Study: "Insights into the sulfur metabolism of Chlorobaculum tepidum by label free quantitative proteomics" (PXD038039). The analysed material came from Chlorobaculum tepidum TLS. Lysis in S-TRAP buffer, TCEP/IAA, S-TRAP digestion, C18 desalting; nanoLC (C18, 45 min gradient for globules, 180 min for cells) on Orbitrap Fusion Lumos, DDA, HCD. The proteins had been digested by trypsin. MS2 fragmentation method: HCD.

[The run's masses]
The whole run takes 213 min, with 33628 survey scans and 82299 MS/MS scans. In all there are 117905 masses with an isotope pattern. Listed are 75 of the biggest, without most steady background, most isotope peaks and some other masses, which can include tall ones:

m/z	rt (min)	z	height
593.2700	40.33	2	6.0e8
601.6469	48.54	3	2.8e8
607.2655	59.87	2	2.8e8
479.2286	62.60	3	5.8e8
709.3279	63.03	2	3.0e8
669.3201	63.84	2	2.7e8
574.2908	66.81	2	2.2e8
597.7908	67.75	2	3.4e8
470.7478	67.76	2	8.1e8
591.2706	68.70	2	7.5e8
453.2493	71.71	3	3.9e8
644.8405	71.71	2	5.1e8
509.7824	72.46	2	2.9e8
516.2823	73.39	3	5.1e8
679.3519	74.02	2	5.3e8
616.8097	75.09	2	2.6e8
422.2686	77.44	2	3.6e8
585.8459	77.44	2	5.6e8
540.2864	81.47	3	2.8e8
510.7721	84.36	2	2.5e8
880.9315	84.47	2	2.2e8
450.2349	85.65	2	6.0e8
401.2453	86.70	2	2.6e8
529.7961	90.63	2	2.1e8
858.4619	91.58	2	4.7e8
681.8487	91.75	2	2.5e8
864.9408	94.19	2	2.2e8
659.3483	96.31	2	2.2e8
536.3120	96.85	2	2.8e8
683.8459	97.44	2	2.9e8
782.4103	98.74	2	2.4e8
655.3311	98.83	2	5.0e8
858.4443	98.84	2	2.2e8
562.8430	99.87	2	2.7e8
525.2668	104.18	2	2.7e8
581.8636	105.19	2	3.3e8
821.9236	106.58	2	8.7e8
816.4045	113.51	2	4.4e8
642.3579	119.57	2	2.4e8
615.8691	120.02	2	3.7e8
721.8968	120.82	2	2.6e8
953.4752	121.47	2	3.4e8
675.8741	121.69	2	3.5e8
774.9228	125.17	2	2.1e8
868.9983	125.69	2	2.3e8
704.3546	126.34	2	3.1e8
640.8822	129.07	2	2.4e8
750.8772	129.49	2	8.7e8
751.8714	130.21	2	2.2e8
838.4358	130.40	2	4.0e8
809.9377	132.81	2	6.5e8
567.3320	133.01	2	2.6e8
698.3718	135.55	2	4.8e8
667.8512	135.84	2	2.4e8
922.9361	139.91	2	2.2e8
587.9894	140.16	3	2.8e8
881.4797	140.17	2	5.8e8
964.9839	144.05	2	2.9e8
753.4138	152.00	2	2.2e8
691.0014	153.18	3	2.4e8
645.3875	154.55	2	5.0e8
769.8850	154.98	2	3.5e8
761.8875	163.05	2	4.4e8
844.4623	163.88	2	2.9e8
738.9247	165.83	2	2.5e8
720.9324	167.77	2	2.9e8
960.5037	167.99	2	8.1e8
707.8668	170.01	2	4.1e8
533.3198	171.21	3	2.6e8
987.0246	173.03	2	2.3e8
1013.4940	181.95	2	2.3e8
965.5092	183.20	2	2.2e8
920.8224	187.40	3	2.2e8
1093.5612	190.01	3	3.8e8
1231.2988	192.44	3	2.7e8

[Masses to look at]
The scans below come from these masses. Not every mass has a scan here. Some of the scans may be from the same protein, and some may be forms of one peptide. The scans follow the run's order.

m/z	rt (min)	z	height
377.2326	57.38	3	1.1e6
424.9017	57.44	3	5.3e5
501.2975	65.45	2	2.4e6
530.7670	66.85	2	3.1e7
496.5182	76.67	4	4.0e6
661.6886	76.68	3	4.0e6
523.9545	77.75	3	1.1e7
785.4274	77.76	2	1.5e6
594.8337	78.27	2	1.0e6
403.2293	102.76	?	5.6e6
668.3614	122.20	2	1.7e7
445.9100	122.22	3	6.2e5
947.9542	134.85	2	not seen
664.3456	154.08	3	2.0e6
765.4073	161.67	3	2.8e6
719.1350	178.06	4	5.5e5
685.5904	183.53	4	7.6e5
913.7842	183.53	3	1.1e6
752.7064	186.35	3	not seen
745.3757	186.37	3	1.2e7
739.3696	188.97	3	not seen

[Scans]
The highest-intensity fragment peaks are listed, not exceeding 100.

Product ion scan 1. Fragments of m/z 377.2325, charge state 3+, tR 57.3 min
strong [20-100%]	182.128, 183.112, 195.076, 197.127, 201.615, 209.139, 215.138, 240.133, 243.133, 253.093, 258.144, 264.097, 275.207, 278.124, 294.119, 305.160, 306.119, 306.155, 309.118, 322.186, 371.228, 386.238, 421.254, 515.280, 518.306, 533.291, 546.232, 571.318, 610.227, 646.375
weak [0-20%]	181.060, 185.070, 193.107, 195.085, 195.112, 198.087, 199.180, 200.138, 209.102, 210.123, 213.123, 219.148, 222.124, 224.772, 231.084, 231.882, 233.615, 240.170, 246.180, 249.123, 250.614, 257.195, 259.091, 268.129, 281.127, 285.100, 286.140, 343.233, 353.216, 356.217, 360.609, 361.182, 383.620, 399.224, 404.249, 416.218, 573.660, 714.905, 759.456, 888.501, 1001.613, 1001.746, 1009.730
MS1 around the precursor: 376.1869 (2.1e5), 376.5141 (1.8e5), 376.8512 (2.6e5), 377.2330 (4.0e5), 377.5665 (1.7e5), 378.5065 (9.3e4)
ID: IKELLEEKK, confident
Protein: Alanine--tRNA ligase (alaS, Q8KG04)
Matched peaks: 257.195 is y2-H2O+; 258.144 is y4-H2O++; 275.207 is y2+; 343.233 is a3+; 353.216 is b3-H2O+; 371.228 is b3+; 386.238 is y3-H2O+; 404.249 is y3+; 515.280 is y4-H2O+; 533.291 is y4+; 646.375 is y5+; 759.456 is y6+; 888.501 is y7+

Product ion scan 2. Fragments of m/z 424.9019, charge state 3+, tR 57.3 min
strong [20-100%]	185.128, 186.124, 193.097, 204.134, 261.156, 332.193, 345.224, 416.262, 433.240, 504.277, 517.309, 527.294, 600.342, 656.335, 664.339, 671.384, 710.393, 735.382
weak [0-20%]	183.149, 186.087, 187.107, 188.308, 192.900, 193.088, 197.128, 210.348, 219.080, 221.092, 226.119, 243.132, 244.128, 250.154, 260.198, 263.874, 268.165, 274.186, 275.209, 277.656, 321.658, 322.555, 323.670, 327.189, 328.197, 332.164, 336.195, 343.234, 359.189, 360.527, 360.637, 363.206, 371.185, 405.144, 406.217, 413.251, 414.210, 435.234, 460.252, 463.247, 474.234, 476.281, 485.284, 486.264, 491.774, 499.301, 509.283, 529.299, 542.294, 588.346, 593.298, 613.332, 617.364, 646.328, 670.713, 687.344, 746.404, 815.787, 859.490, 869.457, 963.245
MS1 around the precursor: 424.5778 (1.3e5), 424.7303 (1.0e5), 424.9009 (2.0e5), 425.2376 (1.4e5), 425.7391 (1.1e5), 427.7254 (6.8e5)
ID: GGGGGKLELATAGGK, confident
Protein: Alanine--tRNA ligase (alaS, Q8KG04)
Matched peaks: 186.087 is int(AGG); 186.124 is y2-H2O+; 187.107 is y2-NH3+; 204.134 is y2+; 244.128 is y3-NH3+; 261.156 is y3+; 332.193 is y4+; 414.210 is b6+; 433.240 is y5+; 486.264 is y6-H2O+; 499.301 is a7+; 504.277 is y6+; 509.283 is b7-H2O+; 527.294 is b7+; 617.364 is y7+; 656.335 is b8+; 746.404 is y8+; 859.490 is y9+
Probable co-eluting peptide: LAM(+15.99)TAAVR [z=2] - 185.128 is b2+; 274.186 is y2+; 332.164 is b3+; 345.224 is y3+; 416.262 is y4+; 517.309 is y5+; 735.382 is y7+

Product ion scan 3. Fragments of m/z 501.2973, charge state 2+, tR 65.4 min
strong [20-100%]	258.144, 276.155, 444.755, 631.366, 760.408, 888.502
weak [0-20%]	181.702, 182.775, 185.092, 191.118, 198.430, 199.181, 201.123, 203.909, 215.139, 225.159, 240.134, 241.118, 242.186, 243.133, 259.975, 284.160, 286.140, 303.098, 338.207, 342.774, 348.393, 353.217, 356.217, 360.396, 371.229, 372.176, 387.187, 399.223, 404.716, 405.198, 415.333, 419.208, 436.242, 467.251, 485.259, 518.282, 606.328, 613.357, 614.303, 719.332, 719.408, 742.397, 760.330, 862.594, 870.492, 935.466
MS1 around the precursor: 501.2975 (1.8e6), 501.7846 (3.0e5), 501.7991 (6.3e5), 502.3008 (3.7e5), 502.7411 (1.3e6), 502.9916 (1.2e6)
Against scan 1, this peptide measures about 128.10 Da lighter. Recurring here: that scan's b3+. Shifted by that mass: scan 1's y3+ to 276.155 (y2+ here), y4+ to 405.198 (y3+ here), y5+ to 518.282 (y4+ here), y6+ to 631.366 (y5+ here), y7+ to 760.408 (y6+ here).
ID: IKELLEEK, confident
Protein: Alanine--tRNA ligase (alaS, Q8KG04)
Matched peaks: 215.139 is int(EL-CO); 225.159 is b2-NH3+; 242.186 is b2+; 243.133 is int(EL); 258.144 is y2-H2O+; 276.155 is y2+; 338.207 is int(ELL-H2O); 353.217 is b3-H2O+; 356.217 is int(ELL); 371.229 is b3+; 372.176 is int(LEE); 387.187 is y3-H2O+; 405.198 is y3+; 436.242 is y7-NH3++; 444.755 is y7++; 485.259 is int(ELLE); 518.282 is y4+; 613.357 is y5-H2O+; 631.366 is y5+; 742.397 is y6-H2O+; 760.408 is y6+; 870.492 is y7-H2O+; 888.502 is y7+

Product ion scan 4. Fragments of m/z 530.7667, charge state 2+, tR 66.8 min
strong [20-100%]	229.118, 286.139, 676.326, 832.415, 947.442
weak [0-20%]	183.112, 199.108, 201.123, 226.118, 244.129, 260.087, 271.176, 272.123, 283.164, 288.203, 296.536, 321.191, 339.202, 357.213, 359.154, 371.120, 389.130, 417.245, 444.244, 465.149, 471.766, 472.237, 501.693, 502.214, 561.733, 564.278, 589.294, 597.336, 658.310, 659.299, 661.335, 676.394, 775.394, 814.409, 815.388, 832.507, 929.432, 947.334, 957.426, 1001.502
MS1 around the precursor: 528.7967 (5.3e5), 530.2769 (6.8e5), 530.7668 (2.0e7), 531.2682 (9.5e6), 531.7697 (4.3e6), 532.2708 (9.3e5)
ID: LDGVSGDELR, confident
Protein: Alanine--tRNA ligase (alaS, Q8KG04)
Matched peaks: 201.123 is a2+; 226.118 is int(GVS-H2O); 229.118 is b2+; 244.129 is int(GVS); 260.087 is int(SGD); 271.176 is y2-NH3+; 272.123 is int(DGV); 286.139 is b3+; 288.203 is y2+; 359.154 is int(DGVS); 389.130 is int(SGDE); 417.245 is y3+; 444.244 is a5+; 472.237 is b5+; 589.294 is y5+; 658.310 is y6-H2O+; 659.299 is y6-NH3+; 676.326 is y6+; 775.394 is y7+; 814.409 is y8-H2O+; 815.388 is y8-NH3+; 832.415 is y8+; 929.432 is y9-H2O+; 947.442 is y9+

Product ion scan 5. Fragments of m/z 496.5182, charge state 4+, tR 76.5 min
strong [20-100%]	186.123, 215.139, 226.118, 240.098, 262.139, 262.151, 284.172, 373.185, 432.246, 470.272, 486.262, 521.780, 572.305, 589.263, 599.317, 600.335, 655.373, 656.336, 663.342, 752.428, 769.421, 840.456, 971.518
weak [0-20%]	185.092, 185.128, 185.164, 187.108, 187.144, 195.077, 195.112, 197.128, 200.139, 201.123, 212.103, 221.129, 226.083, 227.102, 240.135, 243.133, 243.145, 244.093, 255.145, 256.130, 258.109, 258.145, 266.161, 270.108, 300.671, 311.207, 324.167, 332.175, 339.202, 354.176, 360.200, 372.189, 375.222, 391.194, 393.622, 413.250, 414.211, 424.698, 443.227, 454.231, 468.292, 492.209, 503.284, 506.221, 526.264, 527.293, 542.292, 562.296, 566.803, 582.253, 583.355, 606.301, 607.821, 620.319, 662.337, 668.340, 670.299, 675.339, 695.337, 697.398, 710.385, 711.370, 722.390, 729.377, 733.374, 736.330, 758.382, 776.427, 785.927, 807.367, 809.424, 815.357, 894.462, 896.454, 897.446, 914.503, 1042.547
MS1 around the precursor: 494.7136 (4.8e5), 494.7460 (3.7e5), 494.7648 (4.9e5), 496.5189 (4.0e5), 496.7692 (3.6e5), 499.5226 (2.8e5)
Relative to scan 2, the neutral mass is about 710.36 Da heavier. The peaks in common include scan 2's b6+, b7+ and b8+. Shifted by that mass: scan 2's y2+ to 914.503 (y9+ here), y3+ to 971.518 (y10+ here), y4+ to 1042.547 (y11+ here).
ID: GGGGGKLELATAGGKEPAGIDK, confident
Protein: Alanine--tRNA ligase (alaS, Q8KG04)
Matched peaks: 226.118 is int(PAG); 243.145 is int(GGK); 255.145 is b7-H2O++; 262.139 is y2+; 300.671 is y6++; 339.202 is int(PAGI); 372.189 is int(GGKE); 375.222 is y3+; 414.211 is b6+; 432.246 is y4+; 454.231 is int(PAGID); 486.262 is y10++; 503.284 is y5+; 521.780 is y11++; 527.293 is b7+; 572.305 is y12++; 600.335 is y6+; 607.821 is y13++; 656.336 is b8+; 711.370 is y7-H2O+; 729.377 is y7+; 769.421 is b9+; 776.427 is y16-H2O++; 840.456 is b10+; 914.503 is y9+; 971.518 is y10+; 1042.547 is y11+

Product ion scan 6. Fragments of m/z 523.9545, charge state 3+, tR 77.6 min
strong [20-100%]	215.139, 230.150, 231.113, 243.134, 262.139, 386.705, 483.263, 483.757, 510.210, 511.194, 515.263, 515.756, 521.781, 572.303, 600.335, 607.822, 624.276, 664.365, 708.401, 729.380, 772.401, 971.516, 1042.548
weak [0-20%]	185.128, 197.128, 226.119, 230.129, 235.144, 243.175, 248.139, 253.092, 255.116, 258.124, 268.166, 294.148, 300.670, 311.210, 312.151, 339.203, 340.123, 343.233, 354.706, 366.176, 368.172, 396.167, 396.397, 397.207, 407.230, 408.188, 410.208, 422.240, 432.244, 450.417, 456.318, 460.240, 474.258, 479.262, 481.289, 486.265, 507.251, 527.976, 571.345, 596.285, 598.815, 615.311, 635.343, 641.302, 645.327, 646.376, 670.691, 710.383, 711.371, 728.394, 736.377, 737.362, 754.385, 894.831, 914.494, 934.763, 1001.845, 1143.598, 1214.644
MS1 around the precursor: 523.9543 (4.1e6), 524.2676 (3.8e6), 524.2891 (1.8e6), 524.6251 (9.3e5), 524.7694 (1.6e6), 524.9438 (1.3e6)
Against scan 5, this peptide measures about 413.20 Da lighter. Recurring here: that scan's y7+, y9+, y10+, y10++, y11+, y11++, y12++ and y13++. Moved by the same mass: scan 5's b8+ to 243.134 (b2+ here).
ID: LELATAGGKEPAGIDK, confident
Protein: Alanine--tRNA ligase (alaS, Q8KG04)
Matched peaks: 215.139 is a2+; 226.119 is int(PAG); 243.134 is b2+; 262.139 is y2+; 300.670 is y6++; 339.203 is int(PAGI); 432.244 is y4+; 486.265 is y10++; 521.781 is y11++; 572.303 is y12++; 598.815 is y13-H2O++; 600.335 is y6+; 607.822 is y13++; 664.365 is y14++; 711.371 is y7-H2O+; 729.380 is y7+; 914.494 is y9+; 971.516 is y10+; 1042.548 is y11+; 1143.598 is y12+; 1214.644 is y13+
Probable co-eluting peptide: QFHDILM(+15.99)K [z=2] - 294.148 is y2+; 407.230 is y3+; 635.343 is y5+; 641.302 is b5+; 754.385 is b6+; 772.401 is y6+

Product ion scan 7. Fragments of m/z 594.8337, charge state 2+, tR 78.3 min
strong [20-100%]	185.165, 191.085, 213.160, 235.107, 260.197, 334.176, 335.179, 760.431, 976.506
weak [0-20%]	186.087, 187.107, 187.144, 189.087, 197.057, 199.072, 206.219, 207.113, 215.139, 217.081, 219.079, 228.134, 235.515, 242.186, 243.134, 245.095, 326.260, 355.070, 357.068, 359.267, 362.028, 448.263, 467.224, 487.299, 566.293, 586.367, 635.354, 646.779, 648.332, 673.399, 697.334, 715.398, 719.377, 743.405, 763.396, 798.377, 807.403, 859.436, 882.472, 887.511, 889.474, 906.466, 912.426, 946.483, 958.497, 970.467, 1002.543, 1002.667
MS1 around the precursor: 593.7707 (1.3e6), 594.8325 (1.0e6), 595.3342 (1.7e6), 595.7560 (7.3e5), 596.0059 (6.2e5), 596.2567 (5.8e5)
ID: IVSESSVAAGIR, confident
Protein: Alanine--tRNA ligase (alaS, Q8KG04)
Matched peaks: 185.165 is a2+; 213.160 is b2+; 487.299 is y5+; 586.367 is y6+; 673.399 is y7+; 743.405 is y8-NH3+; 760.431 is y8+; 889.474 is y9+; 958.497 is y10-H2O+; 976.506 is y10+

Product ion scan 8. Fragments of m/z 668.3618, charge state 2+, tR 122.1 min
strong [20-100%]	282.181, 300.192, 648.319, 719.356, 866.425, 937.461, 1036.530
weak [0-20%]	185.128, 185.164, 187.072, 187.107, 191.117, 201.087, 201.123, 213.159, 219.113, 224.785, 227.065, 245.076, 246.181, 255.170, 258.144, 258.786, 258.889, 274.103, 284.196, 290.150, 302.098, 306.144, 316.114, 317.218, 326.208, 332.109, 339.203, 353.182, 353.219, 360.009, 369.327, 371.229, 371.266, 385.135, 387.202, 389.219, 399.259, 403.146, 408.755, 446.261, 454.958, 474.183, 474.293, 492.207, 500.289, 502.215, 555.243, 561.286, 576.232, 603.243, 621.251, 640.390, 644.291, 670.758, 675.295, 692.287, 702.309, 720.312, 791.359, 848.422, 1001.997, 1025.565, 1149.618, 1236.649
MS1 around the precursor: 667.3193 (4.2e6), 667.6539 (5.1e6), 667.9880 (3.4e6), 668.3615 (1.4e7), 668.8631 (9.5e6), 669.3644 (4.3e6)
ID: VSLVAFASDEAVK, confident
Protein: Alanine--tRNA ligase (alaS, Q8KG04)
Matched peaks: 185.164 is int(LV-CO); 187.107 is b2+; 191.117 is int(AF-CO); 201.087 is int(EA); 201.123 is int(SL); 213.159 is int(LV); 219.113 is int(AF); 227.065 is int(DE-H2O); 245.076 is int(DE); 246.181 is y2+; 274.103 is int(ASD); 282.181 is b3-H2O+; 284.196 is int(LVA); 290.150 is int(AFA); 300.192 is b3+; 306.144 is int(FAS); 316.114 is int(DEA); 317.218 is y3+; 332.109 is int(SDE); 371.229 is int(SLVA); 371.266 is a4+; 389.219 is int(VAFA); 399.259 is b4+; 403.146 is int(ASDE); 446.261 is y4+; 561.286 is y5+; 648.319 is y6+; 719.356 is y7+; 848.422 is y8-H2O+; 866.425 is y8+; 937.461 is y9+; 1036.530 is y10+; 1149.618 is y11+; 1236.649 is y12+

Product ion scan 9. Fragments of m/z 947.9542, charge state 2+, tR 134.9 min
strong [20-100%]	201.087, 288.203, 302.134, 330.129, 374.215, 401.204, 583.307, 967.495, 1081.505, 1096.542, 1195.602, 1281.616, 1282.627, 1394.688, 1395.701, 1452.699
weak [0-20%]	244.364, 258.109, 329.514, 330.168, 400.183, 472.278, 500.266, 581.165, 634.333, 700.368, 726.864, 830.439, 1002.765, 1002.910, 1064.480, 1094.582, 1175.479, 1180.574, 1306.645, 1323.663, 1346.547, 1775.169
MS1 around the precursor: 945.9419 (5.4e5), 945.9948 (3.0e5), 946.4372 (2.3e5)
ID: AEELEQVEHEVNAEIR, fairly confident
Protein: Alanine--tRNA ligase (alaS, Q8KG04)
Matched peaks: 201.087 is b2+; 288.203 is y2+; 302.134 is a3+; 330.129 is b3+; 726.864 is y12++; 830.439 is y7+; 967.495 is y8+; 1096.542 is y9+; 1195.602 is y10+; 1306.645 is y11-NH3+; 1323.663 is y11+; 1452.699 is y12+

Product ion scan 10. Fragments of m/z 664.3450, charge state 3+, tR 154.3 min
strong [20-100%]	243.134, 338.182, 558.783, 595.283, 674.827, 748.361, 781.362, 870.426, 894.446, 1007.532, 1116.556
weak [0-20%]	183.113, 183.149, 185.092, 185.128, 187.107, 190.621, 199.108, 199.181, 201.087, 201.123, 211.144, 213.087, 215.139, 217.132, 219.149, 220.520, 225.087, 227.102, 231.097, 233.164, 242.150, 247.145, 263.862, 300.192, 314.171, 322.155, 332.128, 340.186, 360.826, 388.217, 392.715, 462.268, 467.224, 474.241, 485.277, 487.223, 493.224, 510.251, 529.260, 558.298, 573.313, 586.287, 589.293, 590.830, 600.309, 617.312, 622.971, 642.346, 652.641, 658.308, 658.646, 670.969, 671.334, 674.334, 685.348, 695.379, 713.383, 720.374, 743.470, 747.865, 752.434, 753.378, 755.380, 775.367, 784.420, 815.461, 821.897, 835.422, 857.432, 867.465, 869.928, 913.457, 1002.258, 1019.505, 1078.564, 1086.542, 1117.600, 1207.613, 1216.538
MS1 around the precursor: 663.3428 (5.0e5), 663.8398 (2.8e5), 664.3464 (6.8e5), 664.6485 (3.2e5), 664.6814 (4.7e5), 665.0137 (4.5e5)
ID: IEAVTGAAAEALLWQEYR, confident
Protein: Alanine--tRNA ligase (alaS, Q8KG04)
Matched peaks: 215.139 is a2+; 243.134 is b2+; 314.171 is b3+; 338.182 is y2+; 467.224 is y3+; 595.283 is y4+; 642.346 is b7+; 713.383 is b8+; 781.362 is y5+; 784.420 is b9+; 894.446 is y6+; 913.457 is b10+; 1007.532 is y7+; 1078.564 is y8+; 1207.613 is y9+
Probable co-eluting peptide: GALSMLFLSSDGK [z=2] - 242.150 is b3+; 493.224 is y5+; 720.374 is b7+; 753.378 is y7+

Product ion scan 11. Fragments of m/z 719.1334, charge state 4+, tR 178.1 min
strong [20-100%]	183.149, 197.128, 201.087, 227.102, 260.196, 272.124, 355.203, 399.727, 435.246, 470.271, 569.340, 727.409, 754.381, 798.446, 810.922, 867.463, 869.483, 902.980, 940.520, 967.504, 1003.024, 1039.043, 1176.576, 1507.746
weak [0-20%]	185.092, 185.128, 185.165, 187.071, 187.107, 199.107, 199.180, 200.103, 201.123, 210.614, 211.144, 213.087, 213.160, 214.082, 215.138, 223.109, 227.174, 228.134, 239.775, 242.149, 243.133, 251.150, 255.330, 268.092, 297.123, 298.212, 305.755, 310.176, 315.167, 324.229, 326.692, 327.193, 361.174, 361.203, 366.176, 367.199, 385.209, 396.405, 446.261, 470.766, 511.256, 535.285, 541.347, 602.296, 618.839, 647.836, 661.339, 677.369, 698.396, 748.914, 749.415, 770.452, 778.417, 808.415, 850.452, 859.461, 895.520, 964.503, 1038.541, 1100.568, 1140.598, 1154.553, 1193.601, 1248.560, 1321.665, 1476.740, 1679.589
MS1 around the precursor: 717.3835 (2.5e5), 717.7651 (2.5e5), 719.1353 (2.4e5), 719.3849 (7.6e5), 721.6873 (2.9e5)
ID: RIEAVTGAAAEALLWQEYRDLQEIK, confident
Protein: Alanine--tRNA ligase (alaS, Q8KG04)
Matched peaks: 185.128 is int(AL); 199.180 is int(LL-CO); 200.103 is int(GAA); 201.087 is int(EA); 201.123 is int(VT); 215.138 is int(IE-CO); 227.174 is int(LL); 242.149 is int(LQ); 243.133 is int(IE); 260.196 is y2+; 272.124 is int(AAE); 298.212 is int(ALL); 326.692 is b6-H2O++; 355.203 is b7-H2O++; 385.209 is int(AEAL); 399.727 is b8++; 435.246 is b9++; 470.271 is b4+; 470.766 is b10++; 535.285 is b11++; 541.347 is a5+; 569.340 is b5+; 661.339 is y10++; 727.409 is b7+; 754.381 is y11++; 770.452 is a8+; 798.446 is b8+; 810.922 is y12++; 867.463 is y13++; 869.483 is b9+; 902.980 is y14++; 940.520 is b10+; 967.504 is y15++; 1003.024 is y16++; 1038.541 is y17++; 1039.043 is y17++ isotope; 1140.598 is b12+; 1321.665 is y10+; 1507.746 is y11+

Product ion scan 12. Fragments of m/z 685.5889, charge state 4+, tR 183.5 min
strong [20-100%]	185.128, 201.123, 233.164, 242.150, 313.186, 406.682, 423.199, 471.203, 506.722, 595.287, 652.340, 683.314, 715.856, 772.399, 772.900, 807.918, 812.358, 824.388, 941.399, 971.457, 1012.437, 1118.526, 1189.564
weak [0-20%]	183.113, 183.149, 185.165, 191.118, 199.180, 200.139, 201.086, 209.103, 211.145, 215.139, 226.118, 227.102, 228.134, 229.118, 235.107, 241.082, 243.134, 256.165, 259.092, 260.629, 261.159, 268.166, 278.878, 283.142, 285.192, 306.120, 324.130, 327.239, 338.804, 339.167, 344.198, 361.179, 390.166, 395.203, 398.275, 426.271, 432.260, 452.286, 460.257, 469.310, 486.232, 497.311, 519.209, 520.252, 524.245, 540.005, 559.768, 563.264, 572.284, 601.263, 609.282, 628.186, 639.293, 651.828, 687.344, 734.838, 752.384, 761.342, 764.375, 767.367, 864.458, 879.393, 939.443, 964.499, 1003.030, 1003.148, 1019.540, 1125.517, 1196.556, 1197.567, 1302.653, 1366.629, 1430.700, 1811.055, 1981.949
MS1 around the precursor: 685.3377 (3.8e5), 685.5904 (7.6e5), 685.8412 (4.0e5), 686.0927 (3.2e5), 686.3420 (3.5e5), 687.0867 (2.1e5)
ID: HADVPYEEALALGALAFFGDKYADR, confident
Protein: Alanine--tRNA ligase (alaS, Q8KG04)
Matched peaks: 185.128 is int(AL); 201.086 is int(EA); 209.103 is b2+; 235.107 is int(YA); 241.082 is int(EE-H2O); 242.150 is int(ALG); 256.165 is int(ALA); 259.092 is int(EE); 260.629 is b5++; 306.120 is b3-H2O+; 313.186 is int(ALGA); 324.130 is b3+; 361.179 is y3+; 390.166 is int(PYE); 395.203 is a4+; 406.682 is b7++; 423.199 is b4+; 471.203 is b8++; 486.232 is y8++; 506.722 is b9++; 519.209 is int(PYEE); 520.252 is b5+; 524.245 is y4+; 559.768 is y9++; 563.264 is b10++; 595.287 is y10++; 651.828 is y11++; 652.340 is y5+; 683.314 is b6+; 687.344 is y12++; 715.856 is y13++; 767.367 is y6+; 772.399 is y14++; 772.900 is y14++ isotope; 807.918 is y15++; 812.358 is b7+; 824.388 is y7+; 864.458 is y16++; 941.399 is b8+; 964.499 is y18++; 971.457 is y8+; 1012.437 is b9+; 1118.526 is y9+; 1125.517 is b10+; 1189.564 is y10+; 1196.556 is b11+; 1197.567 is b11+ isotope; 1302.653 is y11+; 1430.700 is y13+

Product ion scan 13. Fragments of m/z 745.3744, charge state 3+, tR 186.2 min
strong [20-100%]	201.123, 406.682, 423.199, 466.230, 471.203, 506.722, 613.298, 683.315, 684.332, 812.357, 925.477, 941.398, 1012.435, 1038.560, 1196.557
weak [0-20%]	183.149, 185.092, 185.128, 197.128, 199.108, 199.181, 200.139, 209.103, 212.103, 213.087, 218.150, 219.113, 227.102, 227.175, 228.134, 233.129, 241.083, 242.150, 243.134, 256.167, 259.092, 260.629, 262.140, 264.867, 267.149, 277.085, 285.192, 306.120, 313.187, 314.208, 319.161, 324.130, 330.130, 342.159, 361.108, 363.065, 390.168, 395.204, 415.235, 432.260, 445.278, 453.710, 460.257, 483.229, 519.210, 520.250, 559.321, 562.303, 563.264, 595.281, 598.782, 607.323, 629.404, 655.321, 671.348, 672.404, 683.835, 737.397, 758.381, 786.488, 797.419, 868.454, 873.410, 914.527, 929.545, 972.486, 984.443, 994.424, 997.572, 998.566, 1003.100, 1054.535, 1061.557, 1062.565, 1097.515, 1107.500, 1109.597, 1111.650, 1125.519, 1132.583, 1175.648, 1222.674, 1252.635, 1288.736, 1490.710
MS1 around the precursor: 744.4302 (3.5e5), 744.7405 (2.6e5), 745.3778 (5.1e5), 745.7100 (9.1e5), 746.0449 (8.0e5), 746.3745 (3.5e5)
Compared with scan 12, this peptide measures about 505.23 Da lighter. Shared peaks include scan 12's b7++, b8+, b8++, b9+, b9++, b10+, b10++ and b11+. Shifted by that mass: that scan's y6+ to 262.140 (y2+ here), y7+ to 319.161 (y3+ here), y8+ to 466.230 (y4+ here), y9+ to 613.298 (y5+ here), y10+ to 684.332 (y6+ here).
ID: HADVPYEEALALGALAFFGDK, confident
Protein: Alanine--tRNA ligase (alaS, Q8KG04)
Matched peaks: 185.128 is int(AL); 197.128 is int(VP); 209.103 is b2+; 212.103 is b4++; 219.113 is int(AF); 241.083 is int(EE-H2O); 242.150 is int(ALG); 256.167 is int(ALA); 259.092 is int(EE); 260.629 is b5++; 262.140 is y2+; 306.120 is b3-H2O+; 313.187 is int(ALGA); 319.161 is y3+; 324.130 is b3+; 330.130 is int(EEA); 342.159 is b6++; 390.168 is int(PYE); 395.204 is a4+; 406.682 is b7++; 423.199 is b4+; 466.230 is y4+; 471.203 is b8++; 506.722 is b9++; 519.210 is int(PYEE); 520.250 is b5+; 563.264 is b10++; 595.281 is y5-H2O+; 598.782 is b11++; 613.298 is y5+; 655.321 is b12++; 683.315 is b6+; 683.835 is b13++; 684.332 is y6+; 797.419 is y7+; 812.357 is b7+; 868.454 is y8+; 925.477 is y9+; 941.398 is b8+; 984.443 is a9+; 994.424 is b9-H2O+; 1012.435 is b9+; 1038.560 is y10+; 1107.500 is b10-H2O+; 1109.597 is y11+; 1125.519 is b10+; 1196.557 is b11+; 1222.674 is y12+
Probable co-eluting peptide: TVLIM(+15.99)ELINNIAK [z=2] - 201.123 is b2+; 218.150 is y2+; 314.208 is b3+; 445.278 is y4+; 559.321 is y5+; 672.404 is y6+; 914.527 is y8+

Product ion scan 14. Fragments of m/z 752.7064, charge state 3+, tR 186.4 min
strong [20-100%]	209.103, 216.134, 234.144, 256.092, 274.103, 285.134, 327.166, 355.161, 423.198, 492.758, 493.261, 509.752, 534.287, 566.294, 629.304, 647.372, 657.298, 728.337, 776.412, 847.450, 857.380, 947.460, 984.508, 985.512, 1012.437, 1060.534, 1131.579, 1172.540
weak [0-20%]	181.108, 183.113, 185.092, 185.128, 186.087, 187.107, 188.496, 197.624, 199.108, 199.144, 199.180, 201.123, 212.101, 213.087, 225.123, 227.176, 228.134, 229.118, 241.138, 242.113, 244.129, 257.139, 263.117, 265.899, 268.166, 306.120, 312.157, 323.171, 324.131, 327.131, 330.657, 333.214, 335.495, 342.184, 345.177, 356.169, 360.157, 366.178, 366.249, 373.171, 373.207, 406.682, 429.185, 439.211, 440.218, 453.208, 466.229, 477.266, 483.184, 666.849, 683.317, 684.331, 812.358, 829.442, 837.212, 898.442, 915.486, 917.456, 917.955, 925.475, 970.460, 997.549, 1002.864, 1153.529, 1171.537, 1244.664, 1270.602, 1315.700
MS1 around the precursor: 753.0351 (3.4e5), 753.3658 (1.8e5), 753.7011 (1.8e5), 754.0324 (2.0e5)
ID: not identified

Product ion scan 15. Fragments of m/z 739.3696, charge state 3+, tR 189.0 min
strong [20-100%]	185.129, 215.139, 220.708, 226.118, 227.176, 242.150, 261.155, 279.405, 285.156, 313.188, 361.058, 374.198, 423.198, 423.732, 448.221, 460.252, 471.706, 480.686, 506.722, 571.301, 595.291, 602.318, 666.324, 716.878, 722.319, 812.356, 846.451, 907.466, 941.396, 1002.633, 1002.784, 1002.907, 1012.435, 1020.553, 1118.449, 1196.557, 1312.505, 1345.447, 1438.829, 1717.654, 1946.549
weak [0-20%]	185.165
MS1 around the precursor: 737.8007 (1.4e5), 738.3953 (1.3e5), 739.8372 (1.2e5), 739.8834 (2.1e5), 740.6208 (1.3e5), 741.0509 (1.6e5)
ID: HADVPYEEALALGALAFFGD(-18.01)K, doubtful
Protein: Alanine--tRNA ligase (alaS, Q8KG04), if the peptide is right
Matched peaks: 185.129 is int(AL); 226.118 is y2-H2O+; 242.150 is int(ALG); 313.188 is int(ALGA); 423.198 is b4+; 448.221 is y4+; 506.722 is b9++; 595.291 is y5+; 666.324 is y6+; 812.356 is b7+; 907.466 is y9+; 941.396 is b8+; 1012.435 is b9+; 1020.553 is y10+; 1196.557 is b11+

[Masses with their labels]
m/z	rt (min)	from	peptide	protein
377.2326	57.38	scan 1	IKELLEEKK	alaS
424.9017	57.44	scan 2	GGGGGKLELATAGGK	alaS
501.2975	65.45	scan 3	IKELLEEK	alaS
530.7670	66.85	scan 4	LDGVSGDELR	alaS
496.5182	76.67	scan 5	GGGGGKLELATAGGKEPAGIDK	alaS
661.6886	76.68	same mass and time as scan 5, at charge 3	GGGGGKLELATAGGKEPAGIDK	alaS
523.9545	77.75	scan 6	LELATAGGKEPAGIDK	alaS
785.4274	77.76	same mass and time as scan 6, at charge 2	LELATAGGKEPAGIDK	alaS
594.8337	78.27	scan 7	IVSESSVAAGIR	alaS
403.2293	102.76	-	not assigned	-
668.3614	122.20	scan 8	VSLVAFASDEAVK	alaS
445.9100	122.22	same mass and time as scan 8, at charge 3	VSLVAFASDEAVK	alaS
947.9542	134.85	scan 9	AEELEQVEHEVNAEIR	alaS
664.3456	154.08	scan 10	IEAVTGAAAEALLWQEYR	alaS
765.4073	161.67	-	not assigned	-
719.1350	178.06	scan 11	RIEAVTGAAAEALLWQEYRDLQEIK	alaS
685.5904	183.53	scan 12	HADVPYEEALALGALAFFGDKYADR	alaS
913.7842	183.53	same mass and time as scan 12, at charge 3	HADVPYEEALALGALAFFGDKYADR	alaS
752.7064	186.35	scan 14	not assigned	-
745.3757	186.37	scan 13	HADVPYEEALALGALAFFGDK	alaS
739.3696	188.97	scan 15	HADVPYEEALALGALAFFGD(-18.01)K (only a guess)	alaS, if the peptide is right

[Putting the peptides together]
- Scans 1, 2, 3, 4, 5, 6, 7, 8, 9, 10, 11, 12 and 13: 13 peptides of Alanine--tRNA ligase (alaS, Q8KG04). These scans cover residues 611-626, 634-658, 688-724, 739-747, 785-794, 819-831 and 850-871 of its 885 residues. Scan 15 may belong here too.